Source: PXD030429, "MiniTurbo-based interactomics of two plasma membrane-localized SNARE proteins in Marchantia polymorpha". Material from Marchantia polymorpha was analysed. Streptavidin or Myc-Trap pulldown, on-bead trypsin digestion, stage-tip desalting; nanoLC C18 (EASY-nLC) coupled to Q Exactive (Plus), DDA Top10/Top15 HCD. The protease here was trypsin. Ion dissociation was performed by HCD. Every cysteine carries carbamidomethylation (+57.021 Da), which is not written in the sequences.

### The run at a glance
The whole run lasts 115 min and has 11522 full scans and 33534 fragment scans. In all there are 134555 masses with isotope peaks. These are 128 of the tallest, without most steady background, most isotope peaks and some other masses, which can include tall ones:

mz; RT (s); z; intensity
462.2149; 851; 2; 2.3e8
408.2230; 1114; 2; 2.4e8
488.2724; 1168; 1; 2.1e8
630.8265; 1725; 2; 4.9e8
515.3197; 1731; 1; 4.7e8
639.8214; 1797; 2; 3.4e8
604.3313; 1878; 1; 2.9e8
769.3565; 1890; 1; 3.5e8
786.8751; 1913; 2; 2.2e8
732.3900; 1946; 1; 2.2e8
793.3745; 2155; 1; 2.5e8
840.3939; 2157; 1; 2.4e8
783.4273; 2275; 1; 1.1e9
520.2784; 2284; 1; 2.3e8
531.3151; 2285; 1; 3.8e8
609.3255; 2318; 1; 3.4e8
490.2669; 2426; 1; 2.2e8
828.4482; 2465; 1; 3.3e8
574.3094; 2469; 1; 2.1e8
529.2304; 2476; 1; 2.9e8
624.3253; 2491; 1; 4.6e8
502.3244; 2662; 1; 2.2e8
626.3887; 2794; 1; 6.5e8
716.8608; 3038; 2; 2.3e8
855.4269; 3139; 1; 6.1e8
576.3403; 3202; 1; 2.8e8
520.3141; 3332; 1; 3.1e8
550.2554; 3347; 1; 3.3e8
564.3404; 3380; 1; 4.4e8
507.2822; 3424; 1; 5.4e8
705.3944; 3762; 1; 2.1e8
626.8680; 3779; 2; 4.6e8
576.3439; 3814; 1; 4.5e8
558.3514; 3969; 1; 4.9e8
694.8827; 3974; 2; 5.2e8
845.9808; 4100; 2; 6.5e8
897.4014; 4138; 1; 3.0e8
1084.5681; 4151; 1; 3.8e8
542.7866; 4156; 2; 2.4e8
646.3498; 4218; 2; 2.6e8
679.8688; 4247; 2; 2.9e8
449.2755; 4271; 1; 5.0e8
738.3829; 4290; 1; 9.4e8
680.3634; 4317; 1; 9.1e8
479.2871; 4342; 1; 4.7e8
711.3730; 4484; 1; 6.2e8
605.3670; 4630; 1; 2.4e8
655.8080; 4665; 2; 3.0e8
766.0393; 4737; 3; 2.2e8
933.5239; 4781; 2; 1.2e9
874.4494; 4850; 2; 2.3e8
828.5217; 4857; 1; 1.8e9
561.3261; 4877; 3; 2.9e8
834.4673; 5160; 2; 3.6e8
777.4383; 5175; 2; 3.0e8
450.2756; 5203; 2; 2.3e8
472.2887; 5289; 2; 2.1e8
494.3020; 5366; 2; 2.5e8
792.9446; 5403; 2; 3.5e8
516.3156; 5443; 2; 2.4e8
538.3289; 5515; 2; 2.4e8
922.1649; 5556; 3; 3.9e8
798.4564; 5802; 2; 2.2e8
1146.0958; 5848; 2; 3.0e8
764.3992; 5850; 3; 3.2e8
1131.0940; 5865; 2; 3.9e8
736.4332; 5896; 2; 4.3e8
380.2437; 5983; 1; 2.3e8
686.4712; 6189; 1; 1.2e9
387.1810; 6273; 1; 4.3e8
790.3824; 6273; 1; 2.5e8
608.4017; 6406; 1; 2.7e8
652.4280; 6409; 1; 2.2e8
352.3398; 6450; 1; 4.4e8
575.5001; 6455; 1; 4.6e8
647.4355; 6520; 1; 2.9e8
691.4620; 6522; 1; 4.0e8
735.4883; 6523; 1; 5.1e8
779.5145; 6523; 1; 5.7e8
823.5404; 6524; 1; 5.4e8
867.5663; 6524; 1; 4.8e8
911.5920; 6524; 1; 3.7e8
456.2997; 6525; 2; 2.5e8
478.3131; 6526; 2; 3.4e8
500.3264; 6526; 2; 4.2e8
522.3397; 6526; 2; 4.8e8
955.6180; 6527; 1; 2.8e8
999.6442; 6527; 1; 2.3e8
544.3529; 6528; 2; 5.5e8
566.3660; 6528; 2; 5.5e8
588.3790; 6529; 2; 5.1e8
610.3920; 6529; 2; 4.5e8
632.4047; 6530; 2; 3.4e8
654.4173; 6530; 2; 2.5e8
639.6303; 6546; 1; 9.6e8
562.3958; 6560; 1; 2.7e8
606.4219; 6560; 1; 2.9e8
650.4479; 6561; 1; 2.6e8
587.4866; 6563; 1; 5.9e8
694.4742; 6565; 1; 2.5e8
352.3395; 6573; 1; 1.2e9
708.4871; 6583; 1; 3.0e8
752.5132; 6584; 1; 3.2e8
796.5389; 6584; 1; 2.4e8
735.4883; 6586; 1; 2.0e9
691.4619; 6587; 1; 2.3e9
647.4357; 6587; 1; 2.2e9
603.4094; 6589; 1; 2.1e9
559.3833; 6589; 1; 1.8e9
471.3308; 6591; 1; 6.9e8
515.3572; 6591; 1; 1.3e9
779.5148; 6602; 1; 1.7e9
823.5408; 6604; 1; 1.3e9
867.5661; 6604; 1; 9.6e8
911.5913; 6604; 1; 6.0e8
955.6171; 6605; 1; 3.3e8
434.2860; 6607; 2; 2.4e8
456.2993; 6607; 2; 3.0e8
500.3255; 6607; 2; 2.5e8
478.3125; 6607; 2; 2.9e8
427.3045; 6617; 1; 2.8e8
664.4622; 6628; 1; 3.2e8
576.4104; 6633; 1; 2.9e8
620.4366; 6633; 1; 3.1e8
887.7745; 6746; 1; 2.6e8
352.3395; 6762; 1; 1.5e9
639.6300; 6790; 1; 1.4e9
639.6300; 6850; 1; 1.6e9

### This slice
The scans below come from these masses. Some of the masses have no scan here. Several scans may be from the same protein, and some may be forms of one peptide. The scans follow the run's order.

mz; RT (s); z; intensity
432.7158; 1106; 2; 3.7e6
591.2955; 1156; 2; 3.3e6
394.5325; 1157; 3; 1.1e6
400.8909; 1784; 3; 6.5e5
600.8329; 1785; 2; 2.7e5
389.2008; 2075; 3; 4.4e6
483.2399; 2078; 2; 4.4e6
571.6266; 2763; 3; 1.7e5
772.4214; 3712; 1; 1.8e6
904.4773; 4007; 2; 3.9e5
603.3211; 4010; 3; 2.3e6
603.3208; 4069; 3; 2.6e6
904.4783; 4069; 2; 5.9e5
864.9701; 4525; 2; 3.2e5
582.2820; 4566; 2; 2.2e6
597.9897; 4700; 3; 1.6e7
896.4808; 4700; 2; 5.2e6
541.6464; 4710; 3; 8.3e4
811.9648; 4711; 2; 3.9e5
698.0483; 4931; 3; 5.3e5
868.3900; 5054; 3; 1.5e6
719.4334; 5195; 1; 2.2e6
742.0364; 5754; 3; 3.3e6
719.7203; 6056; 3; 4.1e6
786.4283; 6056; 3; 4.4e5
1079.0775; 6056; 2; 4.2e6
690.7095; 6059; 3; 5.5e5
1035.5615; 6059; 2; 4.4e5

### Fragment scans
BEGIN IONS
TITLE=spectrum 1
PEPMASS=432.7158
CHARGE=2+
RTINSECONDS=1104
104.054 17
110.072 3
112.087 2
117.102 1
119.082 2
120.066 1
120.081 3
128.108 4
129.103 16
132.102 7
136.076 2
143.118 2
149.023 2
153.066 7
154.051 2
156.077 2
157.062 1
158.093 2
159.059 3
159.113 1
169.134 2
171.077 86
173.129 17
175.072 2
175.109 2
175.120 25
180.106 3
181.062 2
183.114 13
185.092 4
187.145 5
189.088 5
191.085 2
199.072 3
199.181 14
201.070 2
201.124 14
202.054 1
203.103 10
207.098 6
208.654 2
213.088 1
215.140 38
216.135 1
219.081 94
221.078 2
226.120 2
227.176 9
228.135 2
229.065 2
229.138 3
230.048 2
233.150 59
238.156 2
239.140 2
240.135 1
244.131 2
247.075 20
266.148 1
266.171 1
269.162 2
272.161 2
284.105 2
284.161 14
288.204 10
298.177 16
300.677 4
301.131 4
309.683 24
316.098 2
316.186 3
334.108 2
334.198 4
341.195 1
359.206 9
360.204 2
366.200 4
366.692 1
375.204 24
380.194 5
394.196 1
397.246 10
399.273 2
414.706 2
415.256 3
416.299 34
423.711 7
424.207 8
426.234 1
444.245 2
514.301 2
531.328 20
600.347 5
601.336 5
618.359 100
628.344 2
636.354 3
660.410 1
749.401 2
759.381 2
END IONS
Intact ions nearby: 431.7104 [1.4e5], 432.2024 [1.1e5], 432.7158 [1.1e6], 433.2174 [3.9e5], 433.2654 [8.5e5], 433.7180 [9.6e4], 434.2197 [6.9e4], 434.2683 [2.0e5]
Annotated peaks:
- 175.120: y1+ +R
- 288.204: y2+ +L
- 416.299: y3+ +K
- 531.328: y4+ +D
- 618.359: y5+ +S
- 309.683: y5++
- 749.401: y6+ +M
- 375.204: y6++
- 247.075: b2+ +DM
- 334.108: b3+ +S
- 158.093: y1-NH3+
- 399.273: y3-NH3+
- 514.301: y4-NH3+
- 600.347: y5-H2O+
- 601.336: y5-NH3+
- 300.677: y5-H2O++
- 366.200: y6-H2O++
- 366.692: y6-NH3++
- 229.065: b2-H2O+
- 316.098: b3-H2O+
- 219.081: a2+
- 423.711: precursor-H2O++
- 424.207: precursor-NH3++
- 216.135: int. DK-CO
- 244.131: int. DK
- 444.245: int. SDKL
- 104.054: Imm-M
- 112.087: Imm-R-NH3
What it could be:
- DMSDKLR [confident]
From: Uncharacterized protein (MARPO_0112s0050, A0A2R6WC40)

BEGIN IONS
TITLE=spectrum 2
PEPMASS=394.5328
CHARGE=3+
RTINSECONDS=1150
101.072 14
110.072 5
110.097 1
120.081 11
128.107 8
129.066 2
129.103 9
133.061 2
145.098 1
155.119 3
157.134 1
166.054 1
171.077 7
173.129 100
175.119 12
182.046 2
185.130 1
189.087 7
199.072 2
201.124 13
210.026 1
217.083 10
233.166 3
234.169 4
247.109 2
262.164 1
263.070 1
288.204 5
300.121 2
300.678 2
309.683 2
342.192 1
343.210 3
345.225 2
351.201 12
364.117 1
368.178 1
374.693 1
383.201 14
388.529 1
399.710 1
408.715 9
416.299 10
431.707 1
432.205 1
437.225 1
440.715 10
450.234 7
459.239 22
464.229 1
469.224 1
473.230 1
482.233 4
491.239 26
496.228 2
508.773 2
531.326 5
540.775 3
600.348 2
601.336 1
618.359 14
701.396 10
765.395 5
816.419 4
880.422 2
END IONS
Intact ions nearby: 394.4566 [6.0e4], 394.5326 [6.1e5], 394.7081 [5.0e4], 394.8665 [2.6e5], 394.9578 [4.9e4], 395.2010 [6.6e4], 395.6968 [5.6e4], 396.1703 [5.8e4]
Against scan 1, this peptide measures about 317.16 Da heavier. Recurring here: that scan's y1+, y2+, y3+, y4+, y5+ and y5++.
Annotated peaks:
- 175.119: y1+ +R
- 288.204: y2+ +L
- 416.299: y3+ +K
- 531.326: y4+ +D
- 618.359: y5+ +S
- 309.683: y5++
- 765.395: y6+ +M(ox)
- 383.201: y6++
- 880.422: y7+ +D
- 440.715: y7++
- 491.239: y8++ +T
- 540.775: y9++ +V
- 201.124: b2+ +TV
- 600.348: y5-H2O+
- 601.336: y5-NH3+
- 300.678: y5-H2O++
- 701.396: y6-CH4SO+
- 351.201: y6-CH4SO++
- 816.419: y7-CH4SO+
- 408.715: y7-CH4SO++
- 431.707: y7-H2O++
- 432.205: y7-NH3++
- 459.239: y8-CH4SO++
- 482.233: y8-H2O++
- 508.773: y9-CH4SO++
- 173.129: a2+
- 388.529: precursor-H2O+++
- 189.087: int. TD-CO
- 199.072: int. TD-H2O
- 217.083: int. TD
- 263.070: int. DM(ox)
- 364.117: int. TDM(ox)
What it could be:
- TVTDM(ox)SDKLR [confident]
From: Uncharacterized protein (MARPO_0112s0050, A0A2R6WC40)

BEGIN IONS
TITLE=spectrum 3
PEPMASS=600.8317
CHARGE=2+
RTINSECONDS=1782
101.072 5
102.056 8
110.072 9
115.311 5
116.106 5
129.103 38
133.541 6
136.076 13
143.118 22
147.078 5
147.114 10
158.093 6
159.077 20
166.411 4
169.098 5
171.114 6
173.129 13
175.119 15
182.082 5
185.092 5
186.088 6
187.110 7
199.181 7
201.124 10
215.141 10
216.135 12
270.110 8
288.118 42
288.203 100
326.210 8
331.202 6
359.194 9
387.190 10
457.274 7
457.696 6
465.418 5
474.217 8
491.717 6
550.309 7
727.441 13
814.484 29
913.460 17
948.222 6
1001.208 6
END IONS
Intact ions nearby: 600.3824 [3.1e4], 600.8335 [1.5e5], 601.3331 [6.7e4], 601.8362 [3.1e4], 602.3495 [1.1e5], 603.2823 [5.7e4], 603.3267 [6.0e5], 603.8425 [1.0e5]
Annotated peaks:
- 175.119: y1+ +R
- 288.203: y2+ +L
- 727.441: y6+
- 814.484: y7+ +S
- 457.274: y8++ +V
- 550.309: y10++ +GE
- 159.077: b2+ +TG
- 288.118: b3+ +E
- 387.190: b4+ +V
- 474.217: b5+ +S
- 913.460: b9+
- 158.093: y1-NH3+
- 270.110: b3-H2O+
- 359.194: a4+
- 216.135: int. SK
- 102.056: Imm-E
What it could be:
- TGEVSKPVDLR [confident]
From: DUF647 domain-containing protein (AXG93_625s1260, A0A176VFG0)

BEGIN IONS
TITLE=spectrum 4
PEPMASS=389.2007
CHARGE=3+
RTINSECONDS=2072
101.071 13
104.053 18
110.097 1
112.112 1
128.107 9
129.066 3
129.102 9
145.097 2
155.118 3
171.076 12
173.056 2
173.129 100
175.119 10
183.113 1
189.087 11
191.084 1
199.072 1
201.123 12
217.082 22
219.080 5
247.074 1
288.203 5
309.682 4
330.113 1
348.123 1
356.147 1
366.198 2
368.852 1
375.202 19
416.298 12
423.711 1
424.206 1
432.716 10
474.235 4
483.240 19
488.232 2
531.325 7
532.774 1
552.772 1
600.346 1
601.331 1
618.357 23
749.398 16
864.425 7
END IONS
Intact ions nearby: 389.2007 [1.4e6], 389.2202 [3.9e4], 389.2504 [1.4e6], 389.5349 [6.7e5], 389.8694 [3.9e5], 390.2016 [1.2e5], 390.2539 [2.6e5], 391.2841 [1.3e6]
Against scan 2, the neutral mass is about 16.00 Da lighter. Shared peaks include that scan's b2+, y1+, y2+, y3+, y4+, y5+ and y5++. Moved by the same mass, divided by the ion's charge: that scan's y6+ to 749.398, y6++ to 375.202, y7+ to 864.425, y7++ to 432.716, y8++ to 483.240.
Annotated peaks:
- 175.119: y1+ +R
- 288.203: y2+ +L
- 416.298: y3+ +K
- 531.325: y4+ +D
- 618.357: y5+ +S
- 309.682: y5++
- 749.398: y6+ +M
- 375.202: y6++
- 864.425: y7+ +D
- 432.716: y7++
- 483.240: y8++ +T
- 532.774: y9++ +V
- 201.123: b2+ +TV
- 600.346: y5-H2O+
- 601.331: y5-NH3+
- 366.198: y6-H2O++
- 423.711: y7-H2O++
- 424.206: y7-NH3++
- 474.235: y8-H2O++
- 183.113: b2-H2O+
- 173.129: a2+
- 189.087: int. TD-CO
- 191.084: int. MS-CO
- 199.072: int. TD-H2O
- 217.082: int. TD
- 219.080: int. MS
- 247.074: int. DM
- 330.113: int. TDM-H2O
- 348.123: int. TDM
- 104.053: Imm-M
What it could be:
- TVTDMSDKLR [confident]
From: Uncharacterized protein (MARPO_0112s0050, A0A2R6WC40)

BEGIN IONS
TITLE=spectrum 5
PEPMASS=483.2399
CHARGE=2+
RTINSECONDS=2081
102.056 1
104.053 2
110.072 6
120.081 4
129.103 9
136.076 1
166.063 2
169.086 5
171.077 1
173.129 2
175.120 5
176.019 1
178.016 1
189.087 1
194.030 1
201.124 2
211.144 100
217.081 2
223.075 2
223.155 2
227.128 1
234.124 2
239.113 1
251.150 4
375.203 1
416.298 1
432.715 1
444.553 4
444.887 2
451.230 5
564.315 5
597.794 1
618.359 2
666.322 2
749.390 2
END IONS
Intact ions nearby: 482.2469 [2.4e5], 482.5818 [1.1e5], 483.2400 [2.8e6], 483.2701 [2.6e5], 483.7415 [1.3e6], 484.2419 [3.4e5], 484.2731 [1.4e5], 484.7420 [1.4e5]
Compared with scan 1, this peptide measures about 101.05 Da heavier. Shared peaks include scan 1's y1+, y3+, y5+, y6+ and y6++.
Annotated peaks:
- 175.120: y1+ +R
- 416.298: y3+ +KL
- 618.359: y5+ +SD
- 749.390: y6+ +M
- 375.203: y6++
- 432.715: y7++ +D
- 217.081: b2+ +TD
- 189.087: a2+
- 104.053: Imm-M
What it could be:
- TDMSDKLR [leaning]
From: Uncharacterized protein (MARPO_0112s0050, A0A2R6WC40), if the peptide is right

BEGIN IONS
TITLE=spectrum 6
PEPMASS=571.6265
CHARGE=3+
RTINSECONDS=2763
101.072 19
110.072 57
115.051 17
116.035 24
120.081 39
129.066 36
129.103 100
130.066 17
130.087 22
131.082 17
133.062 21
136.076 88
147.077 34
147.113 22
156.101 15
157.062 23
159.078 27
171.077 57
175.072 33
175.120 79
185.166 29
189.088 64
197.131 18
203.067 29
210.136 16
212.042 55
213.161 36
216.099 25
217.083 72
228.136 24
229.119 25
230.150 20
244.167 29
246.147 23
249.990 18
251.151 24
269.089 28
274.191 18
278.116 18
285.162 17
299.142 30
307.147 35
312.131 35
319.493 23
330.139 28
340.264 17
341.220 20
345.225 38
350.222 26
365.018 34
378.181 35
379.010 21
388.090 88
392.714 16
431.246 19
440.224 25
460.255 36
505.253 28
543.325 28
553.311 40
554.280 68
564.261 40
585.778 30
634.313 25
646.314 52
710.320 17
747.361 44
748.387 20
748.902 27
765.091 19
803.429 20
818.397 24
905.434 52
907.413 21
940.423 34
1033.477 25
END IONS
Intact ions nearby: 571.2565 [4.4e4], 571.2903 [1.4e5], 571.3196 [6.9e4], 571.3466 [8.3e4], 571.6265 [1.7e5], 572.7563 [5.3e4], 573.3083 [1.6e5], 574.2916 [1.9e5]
Annotated peaks:
- 175.120: y1+ +R
- 274.191: y2+ +V
- 345.225: y3+ +A
- 460.255: y4+ +D
- 646.314: y6+ +GE
- 747.361: y7+ +T
- 818.397: y8+ +A
- 905.434: y9+ +S
- 1033.477: y10+ +Q
- 585.778: y11++ +H
- 748.387: y14++ +LVL
- 217.083: b2+ +TD
- 189.088: a2+
- 350.222: int. VLH
- 101.072: Imm-Q
- 110.072: Imm-H
What it could be:
- TDLVLHQSATGEDAVR at M+1 [confident]
From: DUF647 domain-containing protein (AXG93_625s1260, A0A176VFG0)

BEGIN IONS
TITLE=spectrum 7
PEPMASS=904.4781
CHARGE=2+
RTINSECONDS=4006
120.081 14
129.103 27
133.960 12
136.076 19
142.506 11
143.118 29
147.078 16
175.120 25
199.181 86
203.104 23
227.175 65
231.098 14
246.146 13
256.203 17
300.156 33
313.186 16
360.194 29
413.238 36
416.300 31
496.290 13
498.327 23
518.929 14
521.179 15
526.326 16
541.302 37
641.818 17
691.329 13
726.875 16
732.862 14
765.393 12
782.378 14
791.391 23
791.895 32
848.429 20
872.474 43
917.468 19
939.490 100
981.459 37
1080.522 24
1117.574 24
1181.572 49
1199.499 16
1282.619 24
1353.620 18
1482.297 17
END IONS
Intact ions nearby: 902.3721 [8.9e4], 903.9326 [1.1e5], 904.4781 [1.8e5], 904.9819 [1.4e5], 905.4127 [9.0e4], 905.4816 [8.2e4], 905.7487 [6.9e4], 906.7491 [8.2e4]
Against scan 2, this peptide measures about 626.37 Da heavier. The peaks in common include that scan's y1+, y3+ and y6+.
Annotated peaks:
- 175.120: y1+ +R
- 416.300: y3+ +KL
- 765.393: y6+ +M(ox)SD
- 981.459: y8+ +TD
- 1080.522: y9+ +V
- 1181.572: y10+ +T
- 1282.619: y11+ +T
- 641.818: y11++
- 726.875: y13++ +GL
- 791.391: y14++ +E
- 227.175: b2+ +II
- 413.238: b4+ +EG
- 526.326: b5+ +L
- 917.468: y8-CH4SO+
- 782.378: y14-H2O++
- 199.181: a2+
- 498.327: a5+
- 872.474: precursor-CH4SO++
- 203.104: int. TT
- 300.156: int. IEG
- 791.895: y14++ iso1
What it could be:
- IIEGLTTVTDM(ox)SDKLR [confident]
From: Uncharacterized protein (MARPO_0112s0050, A0A2R6WC40)

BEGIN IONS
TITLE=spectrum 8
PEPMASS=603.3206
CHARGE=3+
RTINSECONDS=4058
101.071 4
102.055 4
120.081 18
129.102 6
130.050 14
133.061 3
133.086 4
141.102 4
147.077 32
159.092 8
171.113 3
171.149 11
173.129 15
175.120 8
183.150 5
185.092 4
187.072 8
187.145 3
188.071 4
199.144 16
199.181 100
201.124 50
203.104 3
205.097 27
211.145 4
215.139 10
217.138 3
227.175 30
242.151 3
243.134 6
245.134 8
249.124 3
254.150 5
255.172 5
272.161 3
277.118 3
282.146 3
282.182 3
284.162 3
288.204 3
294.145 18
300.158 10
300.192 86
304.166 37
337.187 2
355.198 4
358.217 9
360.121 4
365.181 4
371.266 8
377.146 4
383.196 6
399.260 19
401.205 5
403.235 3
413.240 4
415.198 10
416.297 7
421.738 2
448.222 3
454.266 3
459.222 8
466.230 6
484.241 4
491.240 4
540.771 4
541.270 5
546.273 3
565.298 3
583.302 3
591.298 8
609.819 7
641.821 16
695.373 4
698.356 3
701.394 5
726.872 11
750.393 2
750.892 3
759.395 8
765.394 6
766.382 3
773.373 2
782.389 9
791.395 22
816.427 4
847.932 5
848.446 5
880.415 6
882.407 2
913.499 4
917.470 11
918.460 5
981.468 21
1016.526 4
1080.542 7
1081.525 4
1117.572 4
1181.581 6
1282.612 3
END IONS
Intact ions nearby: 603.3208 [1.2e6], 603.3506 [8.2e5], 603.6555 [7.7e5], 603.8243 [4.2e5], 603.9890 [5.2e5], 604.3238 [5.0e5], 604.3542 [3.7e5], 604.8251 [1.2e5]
The same neutral mass as scan 7, at another charge. Recurring here: scan 7's y6+, y8+, y9+, y10+, y11+, y11++, y13++ and y14++.
Annotated peaks:
- 175.120: y1+ +R
- 288.204: y2+ +L
- 416.297: y3+ +K
- 765.394: y6+ +M(ox)SD
- 383.196: y6++
- 880.415: y7+ +D
- 981.468: y8+ +T
- 491.240: y8++
- 1080.542: y9+ +V
- 540.771: y9++
- 1181.581: y10+ +T
- 591.298: y10++
- 1282.612: y11+ +T
- 641.821: y11++
- 698.356: y12++ +L
- 726.872: y13++ +G
- 791.395: y14++ +E
- 847.932: y15++ +I
- 227.175: b2+ +II
- 413.240: b4+ +EG
- 701.394: y6-CH4SO+
- 816.427: y7-CH4SO+
- 917.470: y8-CH4SO+
- 609.819: y11-CH4SO++
- 759.395: y14-CH4SO++
- 782.389: y14-H2O++
- 199.181: a2+
- 254.150: int. GLT-H2O
- 272.161: int. GLT
- 282.146: int. IEG-H2O
- 300.158: int. IEG
- 401.205: int. EGLT
- 102.055: Imm-E
- 541.270: y9++ iso1
What it could be:
- IIEGLTTVTDM(ox)SDKLR [confident]
From: Uncharacterized protein (MARPO_0112s0050, A0A2R6WC40)

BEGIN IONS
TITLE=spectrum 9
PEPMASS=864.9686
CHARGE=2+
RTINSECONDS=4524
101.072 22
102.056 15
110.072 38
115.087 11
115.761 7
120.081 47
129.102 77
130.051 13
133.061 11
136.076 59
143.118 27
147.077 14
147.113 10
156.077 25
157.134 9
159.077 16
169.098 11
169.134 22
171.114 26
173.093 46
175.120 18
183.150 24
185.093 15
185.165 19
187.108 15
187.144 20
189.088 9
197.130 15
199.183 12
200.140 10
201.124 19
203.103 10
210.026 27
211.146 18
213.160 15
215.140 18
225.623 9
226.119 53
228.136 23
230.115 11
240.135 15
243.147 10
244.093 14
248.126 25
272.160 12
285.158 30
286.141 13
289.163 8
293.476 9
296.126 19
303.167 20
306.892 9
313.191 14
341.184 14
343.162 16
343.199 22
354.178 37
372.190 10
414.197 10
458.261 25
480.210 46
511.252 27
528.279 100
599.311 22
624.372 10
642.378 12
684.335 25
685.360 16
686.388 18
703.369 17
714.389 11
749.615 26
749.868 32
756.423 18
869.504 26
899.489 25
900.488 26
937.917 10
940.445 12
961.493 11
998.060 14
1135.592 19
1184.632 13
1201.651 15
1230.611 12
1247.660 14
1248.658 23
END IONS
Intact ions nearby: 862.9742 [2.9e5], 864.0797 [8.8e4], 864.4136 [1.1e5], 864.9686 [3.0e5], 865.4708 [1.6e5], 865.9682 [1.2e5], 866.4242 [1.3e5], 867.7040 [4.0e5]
Annotated peaks:
- 303.167: y3+ +QGV
- 528.279: y5+ +PQ
- 599.311: y6+ +A
- 171.114: b2+ +VA
- 272.160: b3+ +T
- 642.378: b6+ +EKI
- 756.423: b7+ +N
- 869.504: b8+ +I
- 1201.651: b11+ +FNA
- 286.141: y3-NH3+
- 414.197: y4-NH3+
- 511.252: y5-NH3+
- 624.372: b6-H2O+
- 1184.632: b11-NH3+
- 143.118: a2+
- 354.178: int. PQQ
- 101.072: Imm-Q
- 102.056: Imm-E
- 120.081: Imm-F
What it could be:
- VATEKINIFNAPQQGV [confident]
From: Uncharacterized protein (MARPO_0112s0050, A0A2R6WC40)

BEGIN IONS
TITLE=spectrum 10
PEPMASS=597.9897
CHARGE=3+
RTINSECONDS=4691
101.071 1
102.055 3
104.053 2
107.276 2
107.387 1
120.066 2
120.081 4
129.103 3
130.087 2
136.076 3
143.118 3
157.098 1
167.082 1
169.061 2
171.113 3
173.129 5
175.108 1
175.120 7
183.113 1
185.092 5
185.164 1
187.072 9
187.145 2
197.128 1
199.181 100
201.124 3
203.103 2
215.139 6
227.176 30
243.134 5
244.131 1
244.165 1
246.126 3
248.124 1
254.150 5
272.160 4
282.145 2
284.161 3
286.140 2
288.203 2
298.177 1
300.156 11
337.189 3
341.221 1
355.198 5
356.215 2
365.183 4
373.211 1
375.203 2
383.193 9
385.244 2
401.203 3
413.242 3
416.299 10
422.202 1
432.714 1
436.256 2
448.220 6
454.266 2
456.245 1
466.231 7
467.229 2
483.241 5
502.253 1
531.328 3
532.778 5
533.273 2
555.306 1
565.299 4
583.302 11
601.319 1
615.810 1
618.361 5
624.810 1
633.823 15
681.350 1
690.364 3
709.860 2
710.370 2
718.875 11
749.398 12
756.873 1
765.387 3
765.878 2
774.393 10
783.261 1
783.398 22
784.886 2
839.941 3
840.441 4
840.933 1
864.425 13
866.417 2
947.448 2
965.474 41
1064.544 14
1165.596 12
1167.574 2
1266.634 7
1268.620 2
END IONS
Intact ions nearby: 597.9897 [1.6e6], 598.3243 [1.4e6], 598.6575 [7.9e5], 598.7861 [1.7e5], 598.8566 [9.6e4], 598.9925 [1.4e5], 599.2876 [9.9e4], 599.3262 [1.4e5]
Compared with scan 8, the neutral mass is about 15.99 Da lighter. Recurring here: scan 8's b2+, b4+, y1+, y2+ and y3+. Shifted by that mass, divided by the ion's charge: that scan's y6+ to 749.398, y6++ to 375.203, y7+ to 864.425, y8+ to 965.474, y8++ to 483.241.
Annotated peaks:
- 175.120: y1+ +R
- 288.203: y2+ +L
- 416.299: y3+ +K
- 531.328: y4+ +D
- 618.361: y5+ +S
- 749.398: y6+ +M
- 375.203: y6++
- 864.425: y7+ +D
- 432.714: y7++
- 965.474: y8+ +T
- 483.241: y8++
- 1064.544: y9+ +V
- 532.778: y9++
- 1165.596: y10+ +T
- 583.302: y10++
- 1266.634: y11+ +T
- 633.823: y11++
- 690.364: y12++ +L
- 718.875: y13++ +G
- 783.398: y14++ +E
- 839.941: y15++ +I
- 227.176: b2+ +II
- 356.215: b3+ +E
- 413.242: b4+ +G
- 624.810: y11-H2O++
- 710.370: y13-NH3++
- 774.393: y14-H2O++
- 199.181: a2+
- 385.244: a4+
- 143.118: int. GL-CO
- 169.061: int. EG-H2O
- 171.113: int. GL
- 173.129: int. TV-CO
- 175.108: int. TT-CO
- 183.113: int. TV-H2O
- 185.092: int. TT-H2O
- 187.072: int. EG
- 187.145: int. LT-CO
- 197.128: int. LT-H2O
- 201.124: int. TV
- 203.103: int. TT
- 215.139: int. LT
- 243.134: int. IE
- 244.131: int. DK
- 254.150: int. GLT-H2O
- 272.160: int. GLT
- 282.145: int. IEG-H2O
- 300.156: int. IEG
- 373.211: int. GLTT
- 401.203: int. EGLT
- 102.055: Imm-E
- 104.053: Imm-M
- 840.441: y15++ iso1
What it could be:
- IIEGLTTVTDMSDKLR [confident]
From: Uncharacterized protein (MARPO_0112s0050, A0A2R6WC40)

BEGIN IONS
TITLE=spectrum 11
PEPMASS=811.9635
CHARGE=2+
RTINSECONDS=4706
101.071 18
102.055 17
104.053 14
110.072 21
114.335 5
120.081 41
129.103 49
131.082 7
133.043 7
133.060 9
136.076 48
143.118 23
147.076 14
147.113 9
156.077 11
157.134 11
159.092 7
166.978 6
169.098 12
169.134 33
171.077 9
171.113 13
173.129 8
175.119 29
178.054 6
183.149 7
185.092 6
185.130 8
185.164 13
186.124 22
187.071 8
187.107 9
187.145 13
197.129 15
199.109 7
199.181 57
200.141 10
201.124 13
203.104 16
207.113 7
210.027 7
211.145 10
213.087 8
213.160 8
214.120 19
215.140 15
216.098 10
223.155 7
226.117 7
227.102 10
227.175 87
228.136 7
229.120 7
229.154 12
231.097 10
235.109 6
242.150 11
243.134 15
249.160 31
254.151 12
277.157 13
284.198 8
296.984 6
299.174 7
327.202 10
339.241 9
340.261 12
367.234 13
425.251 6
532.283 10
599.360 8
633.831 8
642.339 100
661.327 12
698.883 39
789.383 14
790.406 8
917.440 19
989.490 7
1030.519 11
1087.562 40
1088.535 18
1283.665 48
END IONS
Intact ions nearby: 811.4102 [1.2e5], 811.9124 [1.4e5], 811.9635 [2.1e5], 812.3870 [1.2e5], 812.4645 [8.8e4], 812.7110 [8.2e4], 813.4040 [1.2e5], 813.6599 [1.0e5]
Annotated peaks:
- 175.119: y1+ +R
- 532.283: y5+
- 661.327: y6+ +E
- 789.383: y7+ +Q
- 917.440: y8+ +Q
- 1030.519: y9+ +L
- 1087.562: y10+ +G
- 1283.665: y12+ +PV
- 642.339: y12++
- 698.883: y13++ +L
- 227.175: b2+ +LI
- 340.261: b3+ +L
- 633.831: y12-NH3++
- 199.181: a2+
- 254.151: int. PVG
- 367.234: int. LPVG
- 101.071: Imm-Q
- 102.055: Imm-E
What it could be:
- LILPVGLQQESGNVR [confident]
From: DUF647 domain-containing protein (AXG93_625s1260, A0A176VFG0)

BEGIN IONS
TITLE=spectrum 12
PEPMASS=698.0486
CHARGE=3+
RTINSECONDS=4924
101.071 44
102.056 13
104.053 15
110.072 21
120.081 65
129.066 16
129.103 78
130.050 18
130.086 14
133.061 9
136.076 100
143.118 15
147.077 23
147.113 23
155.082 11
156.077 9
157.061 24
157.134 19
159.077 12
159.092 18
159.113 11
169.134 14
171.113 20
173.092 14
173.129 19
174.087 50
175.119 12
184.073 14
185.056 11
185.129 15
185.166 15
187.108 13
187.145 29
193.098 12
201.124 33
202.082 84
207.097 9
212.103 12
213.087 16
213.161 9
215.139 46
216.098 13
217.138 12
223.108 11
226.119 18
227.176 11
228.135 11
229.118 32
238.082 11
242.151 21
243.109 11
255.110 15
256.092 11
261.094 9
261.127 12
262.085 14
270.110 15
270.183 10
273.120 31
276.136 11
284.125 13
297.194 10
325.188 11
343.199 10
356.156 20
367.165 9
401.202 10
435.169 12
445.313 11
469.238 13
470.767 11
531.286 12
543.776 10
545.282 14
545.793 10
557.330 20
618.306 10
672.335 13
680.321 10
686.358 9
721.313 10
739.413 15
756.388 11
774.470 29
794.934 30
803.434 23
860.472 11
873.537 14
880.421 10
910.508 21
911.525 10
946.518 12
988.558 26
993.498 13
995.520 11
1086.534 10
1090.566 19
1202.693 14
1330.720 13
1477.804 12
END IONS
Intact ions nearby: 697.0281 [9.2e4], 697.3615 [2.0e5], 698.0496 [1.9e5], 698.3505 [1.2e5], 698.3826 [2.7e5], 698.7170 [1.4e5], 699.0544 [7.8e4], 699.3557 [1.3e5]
Annotated peaks:
- 147.113: y1+ +K
- 159.113: y3++ +AV
- 445.313: y4+ +K
- 774.470: y7+ +TLD
- 873.537: y8+ +V
- 988.558: y9+ +D
- 1202.693: y11+ +TL
- 1477.804: y13+ +FQ
- 739.413: y13++
- 803.434: y14++ +Q
- 910.508: y16++ +TI
- 202.082: b2+ +NS
- 273.120: b3+ +A
- 129.103: y1-H2O+
- 130.086: y1-NH3+
- 794.934: y14-NH3++
- 184.073: b2-H2O+
- 185.056: b2-NH3+
- 255.110: b3-H2O+
- 256.092: b3-NH3+
- 356.156: b4-H2O+
- 469.238: b5-H2O+
- 174.087: a2+
- 325.188: int. TIQ-H2O
- 343.199: int. TIQ
- 101.071: Imm-Q
- 120.081: Imm-F
What it could be:
- NSATIQFQTLDVTLDKAVK [confident]
From: Uncharacterized protein (MARPO_0112s0050, A0A2R6WC40)

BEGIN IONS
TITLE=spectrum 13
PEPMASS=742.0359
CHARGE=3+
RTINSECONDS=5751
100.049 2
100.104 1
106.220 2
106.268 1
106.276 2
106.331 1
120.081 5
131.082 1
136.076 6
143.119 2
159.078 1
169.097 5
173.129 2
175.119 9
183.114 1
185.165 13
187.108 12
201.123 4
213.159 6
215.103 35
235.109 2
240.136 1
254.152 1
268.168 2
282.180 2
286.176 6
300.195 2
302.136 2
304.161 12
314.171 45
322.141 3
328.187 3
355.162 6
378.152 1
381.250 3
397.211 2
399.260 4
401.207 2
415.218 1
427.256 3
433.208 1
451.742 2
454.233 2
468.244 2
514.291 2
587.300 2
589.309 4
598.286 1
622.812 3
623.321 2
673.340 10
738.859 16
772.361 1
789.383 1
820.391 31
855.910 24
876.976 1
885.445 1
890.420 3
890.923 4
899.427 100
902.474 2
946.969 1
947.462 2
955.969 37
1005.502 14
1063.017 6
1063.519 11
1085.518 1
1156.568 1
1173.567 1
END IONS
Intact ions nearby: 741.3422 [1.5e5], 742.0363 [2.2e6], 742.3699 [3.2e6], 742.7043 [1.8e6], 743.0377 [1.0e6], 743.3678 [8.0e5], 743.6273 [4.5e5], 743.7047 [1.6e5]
Annotated peaks:
- 175.119: y1+ +R
- 304.161: y2+ +E
- 433.208: y3+ +E
- 589.309: y4+ +R
- 789.383: y6+ +AE
- 902.474: y7+ +I
- 451.742: y7++
- 587.300: y10++ +AAE
- 622.812: y11++ +A
- 673.340: y12++ +T
- 738.859: y13++ +M
- 820.391: y14++ +Y
- 855.910: y15++ +A
- 899.427: y16++ +S
- 955.969: y17++ +I
- 1005.502: y18++ +V
- 1063.017: y19++ +D
- 215.103: b2+ +VD
- 314.171: b3+ +V
- 427.256: b4+ +I
- 514.291: b5+ +S
- 772.361: y6-NH3+
- 885.445: y7-NH3+
- 1085.518: y9-NH3+
- 1156.568: y10-NH3+
- 890.420: y16-H2O++
- 946.969: y17-H2O++
- 947.462: y17-NH3++
- 187.108: a2+
- 286.176: a3+
- 399.260: a4+
- 131.082: int. SA-CO
- 159.078: int. SA
- 173.129: int. IS-CO
- 183.114: int. IS-H2O
- 185.165: int. VI-CO
- 201.123: int. IS
- 213.159: int. VI
- 235.109: int. AY
- 282.180: int. VIS-H2O
- 300.195: int. VIS
- 322.141: int. SAY
- 328.187: int. DVI
- 415.218: int. DVIS
- 136.076: Imm-Y
- 890.923: y16-H2O++ iso1
- 1063.519: y19++ iso1
What it could be:
- VDVISAYMTAAAEIAEREER [confident]
From: VOC domain-containing protein (AXG93_2953s1010, A0A176WMS5)

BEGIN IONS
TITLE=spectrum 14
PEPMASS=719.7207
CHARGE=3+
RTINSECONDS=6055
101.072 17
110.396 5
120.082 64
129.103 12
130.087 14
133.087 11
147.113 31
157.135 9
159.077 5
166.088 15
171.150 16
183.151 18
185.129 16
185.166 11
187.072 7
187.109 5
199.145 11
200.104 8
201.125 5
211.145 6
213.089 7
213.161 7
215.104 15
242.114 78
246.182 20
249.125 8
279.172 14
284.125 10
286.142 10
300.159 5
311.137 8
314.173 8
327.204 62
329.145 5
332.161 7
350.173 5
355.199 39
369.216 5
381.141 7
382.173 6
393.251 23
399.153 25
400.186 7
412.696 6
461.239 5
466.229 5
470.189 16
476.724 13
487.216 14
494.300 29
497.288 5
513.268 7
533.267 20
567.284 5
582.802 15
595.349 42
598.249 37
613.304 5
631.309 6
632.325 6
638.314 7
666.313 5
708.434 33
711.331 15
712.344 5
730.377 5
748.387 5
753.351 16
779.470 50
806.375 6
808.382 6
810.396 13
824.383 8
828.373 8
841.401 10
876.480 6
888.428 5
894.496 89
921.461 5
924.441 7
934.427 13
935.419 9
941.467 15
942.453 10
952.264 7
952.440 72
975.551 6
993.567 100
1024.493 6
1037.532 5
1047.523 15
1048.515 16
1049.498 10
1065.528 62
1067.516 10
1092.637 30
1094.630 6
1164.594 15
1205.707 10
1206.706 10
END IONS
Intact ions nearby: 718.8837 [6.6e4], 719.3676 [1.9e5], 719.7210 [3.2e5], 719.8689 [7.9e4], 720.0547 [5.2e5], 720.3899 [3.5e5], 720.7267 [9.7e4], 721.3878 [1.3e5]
Annotated peaks:
- 147.113: y1+ +K
- 246.182: y2+ +V
- 393.251: y3+ +F
- 494.300: y4+ +T
- 595.349: y5+ +T
- 708.434: y6+ +L
- 779.470: y7+ +A
- 894.496: y8+ +D
- 993.567: y9+ +V
- 497.288: y9++
- 1092.637: y10+ +V
- 242.114: b3+ +SGP
- 355.199: b4+ +L
- 567.284: b6+ +PD
- 638.314: b7+ +A
- 753.351: b8+ +D
- 824.383: b9+ +A
- 952.440: b10+ +Q
- 1065.528: b11+ +L
- 1164.594: b12+ +V
- 129.103: y1-H2O+
- 130.087: y1-NH3+
- 876.480: y8-H2O+
- 975.551: y9-H2O+
- 806.375: b9-H2O+
- 934.427: b10-H2O+
- 935.419: b10-NH3+
- 1047.523: b11-H2O+
- 327.204: a4+
- 924.441: a10+
- 1037.532: a11+
- 157.135: int. AL-CO
- 159.077: int. DA-CO
- 171.150: int. VV-CO
- 183.151: int. PL-CO
- 185.129: int. AL
- 185.166: int. LV-CO
- 187.072: int. DA
- 187.109: int. VD-CO
- 199.145: int. VV
- 200.104: int. AQ
- 211.145: int. PL
- 213.089: int. PD
- 213.161: int. LV
- 215.104: int. VD
- 249.125: int. TF
- 284.125: int. PDA
- 286.142: int. VDA
- 300.159: int. DAL
- 314.173: int. VVD
- 332.161: int. TTF-H2O
- 350.173: int. TTF
- 399.153: int. PDAD
- 470.189: int. PDADA
- 598.249: int. PDADAQ
- 101.072: Imm-Q
- 120.082: Imm-F
What it could be:
- SGPLPDADAQLVVDALTTFVK [confident]
From: Uncharacterized protein (MARPO_0112s0050, A0A2R6WC40)

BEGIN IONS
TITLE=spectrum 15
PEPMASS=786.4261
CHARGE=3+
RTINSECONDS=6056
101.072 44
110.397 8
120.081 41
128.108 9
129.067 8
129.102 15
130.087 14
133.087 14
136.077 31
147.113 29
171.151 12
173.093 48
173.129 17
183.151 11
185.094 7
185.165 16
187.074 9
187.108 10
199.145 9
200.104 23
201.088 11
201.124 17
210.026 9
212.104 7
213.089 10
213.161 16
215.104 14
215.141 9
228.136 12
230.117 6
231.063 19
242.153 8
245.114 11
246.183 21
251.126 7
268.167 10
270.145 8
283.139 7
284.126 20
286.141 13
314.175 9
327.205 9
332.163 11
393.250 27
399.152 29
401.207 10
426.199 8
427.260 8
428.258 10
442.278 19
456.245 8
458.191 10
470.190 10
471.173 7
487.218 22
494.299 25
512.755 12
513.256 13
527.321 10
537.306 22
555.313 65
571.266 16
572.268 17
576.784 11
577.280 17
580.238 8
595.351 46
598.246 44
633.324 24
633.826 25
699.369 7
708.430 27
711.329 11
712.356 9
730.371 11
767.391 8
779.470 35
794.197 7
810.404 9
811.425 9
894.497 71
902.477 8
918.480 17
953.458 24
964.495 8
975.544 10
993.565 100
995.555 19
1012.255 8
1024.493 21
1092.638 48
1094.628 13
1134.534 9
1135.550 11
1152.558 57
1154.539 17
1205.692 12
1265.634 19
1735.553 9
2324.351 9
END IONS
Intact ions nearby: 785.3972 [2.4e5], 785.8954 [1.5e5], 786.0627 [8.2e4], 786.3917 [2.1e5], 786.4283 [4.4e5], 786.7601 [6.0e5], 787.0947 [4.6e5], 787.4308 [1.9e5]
Compared with scan 14, the neutral mass is about 200.12 Da heavier. Recurring here: that scan's y3+, y4+, y5+, y6+, y7+, y8+, y9+ and y10+. Moved by the same mass: that scan's b4+ to 555.313 (b6+ here), b6+ to 767.391 (b8+ here), b8+ to 953.458 (b10+ here), b9+ to 1024.493 (b11+ here), b10+ to 1152.558 (b12+ here).
Annotated peaks:
- 147.113: y1+ +K
- 246.183: y2+ +V
- 393.250: y3+ +F
- 494.299: y4+ +T
- 595.351: y5+ +T
- 708.430: y6+ +L
- 779.470: y7+ +A
- 894.497: y8+ +D
- 993.565: y9+ +V
- 1092.638: y10+ +V
- 201.124: b2+ +VT
- 555.313: b6+
- 767.391: b8+ +PD
- 953.458: b10+ +AD
- 1024.493: b11+ +A
- 1152.558: b12+ +Q
- 1265.634: b13+ +L
- 129.102: y1-H2O+
- 130.087: y1-NH3+
- 975.544: y9-H2O+
- 270.145: b3-H2O+
- 537.306: b6-H2O+
- 1134.534: b12-H2O+
- 173.129: a2+
- 527.321: a6+
- 171.151: int. VV-CO
- 185.094: int. PD-CO
- 185.165: int. LV-CO
- 187.074: int. DA
- 187.108: int. VD-CO
- 199.145: int. VV
- 200.104: int. AQ
- 213.089: int. PD
- 213.161: int. LV
- 215.104: int. VD
- 215.141: int. LT
- 242.153: int. QL
- 268.167: int. GPL
- 284.126: int. PDA
- 286.141: int. VDA
- 314.175: int. VVD
- 399.152: int. PDAD
- 401.207: int. DALT
- 470.190: int. PDADA
- 598.246: int. PDADAQ
- 101.072: Imm-Q
- 120.081: Imm-F
What it could be:
- VTSGPLPDADAQLVVDALTTFVK [confident]
From: Uncharacterized protein (MARPO_0112s0050, A0A2R6WC40)

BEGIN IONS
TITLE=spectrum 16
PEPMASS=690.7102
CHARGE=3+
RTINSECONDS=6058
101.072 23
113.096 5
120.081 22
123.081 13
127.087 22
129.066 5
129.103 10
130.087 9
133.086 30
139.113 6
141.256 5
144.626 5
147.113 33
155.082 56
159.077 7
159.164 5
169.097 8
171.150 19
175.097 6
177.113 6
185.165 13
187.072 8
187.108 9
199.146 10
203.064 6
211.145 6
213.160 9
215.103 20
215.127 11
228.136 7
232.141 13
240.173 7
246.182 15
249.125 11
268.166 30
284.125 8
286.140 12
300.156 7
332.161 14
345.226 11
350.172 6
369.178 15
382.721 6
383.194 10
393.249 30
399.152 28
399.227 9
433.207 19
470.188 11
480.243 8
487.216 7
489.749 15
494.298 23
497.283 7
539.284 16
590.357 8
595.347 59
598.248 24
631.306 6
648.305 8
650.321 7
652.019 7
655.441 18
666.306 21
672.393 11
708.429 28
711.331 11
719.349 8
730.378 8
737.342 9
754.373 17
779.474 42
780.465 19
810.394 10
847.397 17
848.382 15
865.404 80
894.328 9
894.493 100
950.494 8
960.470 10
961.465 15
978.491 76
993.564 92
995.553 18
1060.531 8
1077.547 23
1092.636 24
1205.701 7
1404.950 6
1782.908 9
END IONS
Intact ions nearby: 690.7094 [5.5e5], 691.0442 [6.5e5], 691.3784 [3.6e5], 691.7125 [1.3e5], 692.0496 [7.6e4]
Compared with scan 14, the neutral mass is about 87.03 Da lighter. The peaks in common include that scan's y4+, y5+, y6+, y7+, y8+, y9+, y9++ and y10+. Moved by the same mass: scan 14's b3+ to 155.082 (b2+ here), b4+ to 268.166 (b3+ here), b6+ to 480.243 (b5+ here), b8+ to 666.306 (b7+ here), b9+ to 737.342 (b8+ here).
Annotated peaks:
- 147.113: y1+ +K
- 246.182: y2+ +V
- 393.249: y3+ +F
- 494.298: y4+ +T
- 595.347: y5+ +T
- 708.429: y6+ +L
- 779.474: y7+ +A
- 894.493: y8+ +D
- 993.564: y9+ +V
- 497.283: y9++
- 1092.636: y10+ +V
- 1205.701: y11+ +L
- 155.082: b2+ +GP
- 268.166: b3+ +L
- 480.243: b5+ +PD
- 666.306: b7+ +AD
- 737.342: b8+ +A
- 865.404: b9+ +Q
- 978.491: b10+ +L
- 1077.547: b11+ +V
- 129.103: y1-H2O+
- 130.087: y1-NH3+
- 648.305: b7-H2O+
- 719.349: b8-H2O+
- 847.397: b9-H2O+
- 848.382: b9-NH3+
- 960.470: b10-H2O+
- 961.465: b10-NH3+
- 1060.531: b11-NH3+
- 127.087: a2+
- 240.173: a3+
- 950.494: a10+
- 159.077: int. DA-CO
- 171.150: int. VV-CO
- 185.165: int. LV-CO
- 187.072: int. DA
- 187.108: int. VD-CO
- 199.146: int. VV
- 211.145: int. PL
- 213.160: int. LV
- 215.103: int. VD
- 249.125: int. TF
- 284.125: int. PDA
- 286.140: int. VDA
- 300.156: int. DAL
- 332.161: int. TTF-H2O
- 350.172: int. TTF
- 399.152: int. PDAD
- 399.227: int. VDAL
- 470.188: int. PDADA
- 598.248: int. PDADAQ
- 101.072: Imm-Q
- 120.081: Imm-F
What it could be:
- GPLPDADAQLVVDALTTFVK [confident]
From: Uncharacterized protein (MARPO_0112s0050, A0A2R6WC40)

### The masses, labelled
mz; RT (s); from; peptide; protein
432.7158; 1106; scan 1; DMSDKLR; Uncharacterized protein (A0A2R6WC40)
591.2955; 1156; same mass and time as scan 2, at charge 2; TVTDM(ox)SDKLR; Uncharacterized protein (A0A2R6WC40)
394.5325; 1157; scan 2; TVTDM(ox)SDKLR; Uncharacterized protein (A0A2R6WC40)
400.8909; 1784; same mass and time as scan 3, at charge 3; TGEVSKPVDLR; DUF647 domain-containing protein (A0A176VFG0)
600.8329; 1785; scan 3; TGEVSKPVDLR; DUF647 domain-containing protein (A0A176VFG0)
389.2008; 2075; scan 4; TVTDMSDKLR; Uncharacterized protein (A0A2R6WC40)
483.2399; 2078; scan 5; TDMSDKLR (uncertain); Uncharacterized protein (A0A2R6WC40), if the peptide is right
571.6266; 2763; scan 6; TDLVLHQSATGEDAVR at M+1; DUF647 domain-containing protein (A0A176VFG0)
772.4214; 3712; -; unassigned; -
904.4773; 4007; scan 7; IIEGLTTVTDM(ox)SDKLR; Uncharacterized protein (A0A2R6WC40)
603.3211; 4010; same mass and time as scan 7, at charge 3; IIEGLTTVTDM(ox)SDKLR; Uncharacterized protein (A0A2R6WC40)
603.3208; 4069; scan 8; IIEGLTTVTDM(ox)SDKLR; Uncharacterized protein (A0A2R6WC40)
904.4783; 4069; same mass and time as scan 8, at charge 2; IIEGLTTVTDM(ox)SDKLR; Uncharacterized protein (A0A2R6WC40)
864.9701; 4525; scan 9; VATEKINIFNAPQQGV; Uncharacterized protein (A0A2R6WC40)
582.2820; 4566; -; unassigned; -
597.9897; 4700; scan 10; IIEGLTTVTDMSDKLR; Uncharacterized protein (A0A2R6WC40)
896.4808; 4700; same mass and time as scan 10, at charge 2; IIEGLTTVTDMSDKLR; Uncharacterized protein (A0A2R6WC40)
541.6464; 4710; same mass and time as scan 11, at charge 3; LILPVGLQQESGNVR; DUF647 domain-containing protein (A0A176VFG0)
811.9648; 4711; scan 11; LILPVGLQQESGNVR; DUF647 domain-containing protein (A0A176VFG0)
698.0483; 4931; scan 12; NSATIQFQTLDVTLDKAVK; Uncharacterized protein (A0A2R6WC40)
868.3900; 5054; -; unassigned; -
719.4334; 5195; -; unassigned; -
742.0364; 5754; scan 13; VDVISAYMTAAAEIAEREER; VOC domain-containing protein (A0A176WMS5)
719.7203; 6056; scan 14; SGPLPDADAQLVVDALTTFVK; Uncharacterized protein (A0A2R6WC40)
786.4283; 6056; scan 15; VTSGPLPDADAQLVVDALTTFVK; Uncharacterized protein (A0A2R6WC40)
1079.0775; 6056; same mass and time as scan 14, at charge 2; SGPLPDADAQLVVDALTTFVK; Uncharacterized protein (A0A2R6WC40)
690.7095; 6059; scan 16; GPLPDADAQLVVDALTTFVK; Uncharacterized protein (A0A2R6WC40)
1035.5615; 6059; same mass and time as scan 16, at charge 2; GPLPDADAQLVVDALTTFVK; Uncharacterized protein (A0A2R6WC40)

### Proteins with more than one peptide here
- Scans 1, 2, 4, 7, 8, 9, 10, 12, 14, 15 and 16: 8 peptides of Uncharacterized protein (MARPO_0112s0050, A0A2R6WC40). These scans cover residues 220-229, 268-290, 342-360, 382-397 and 734-749 of its 1076 residues. Scan 5 may belong here too.
- Scans 3, 6 and 11: 3 peptides of DUF647 domain-containing protein (AXG93_625s1260, A0A176VFG0). These scans cover residues 405-415, 420-434 and 470-485 of its 560 residues.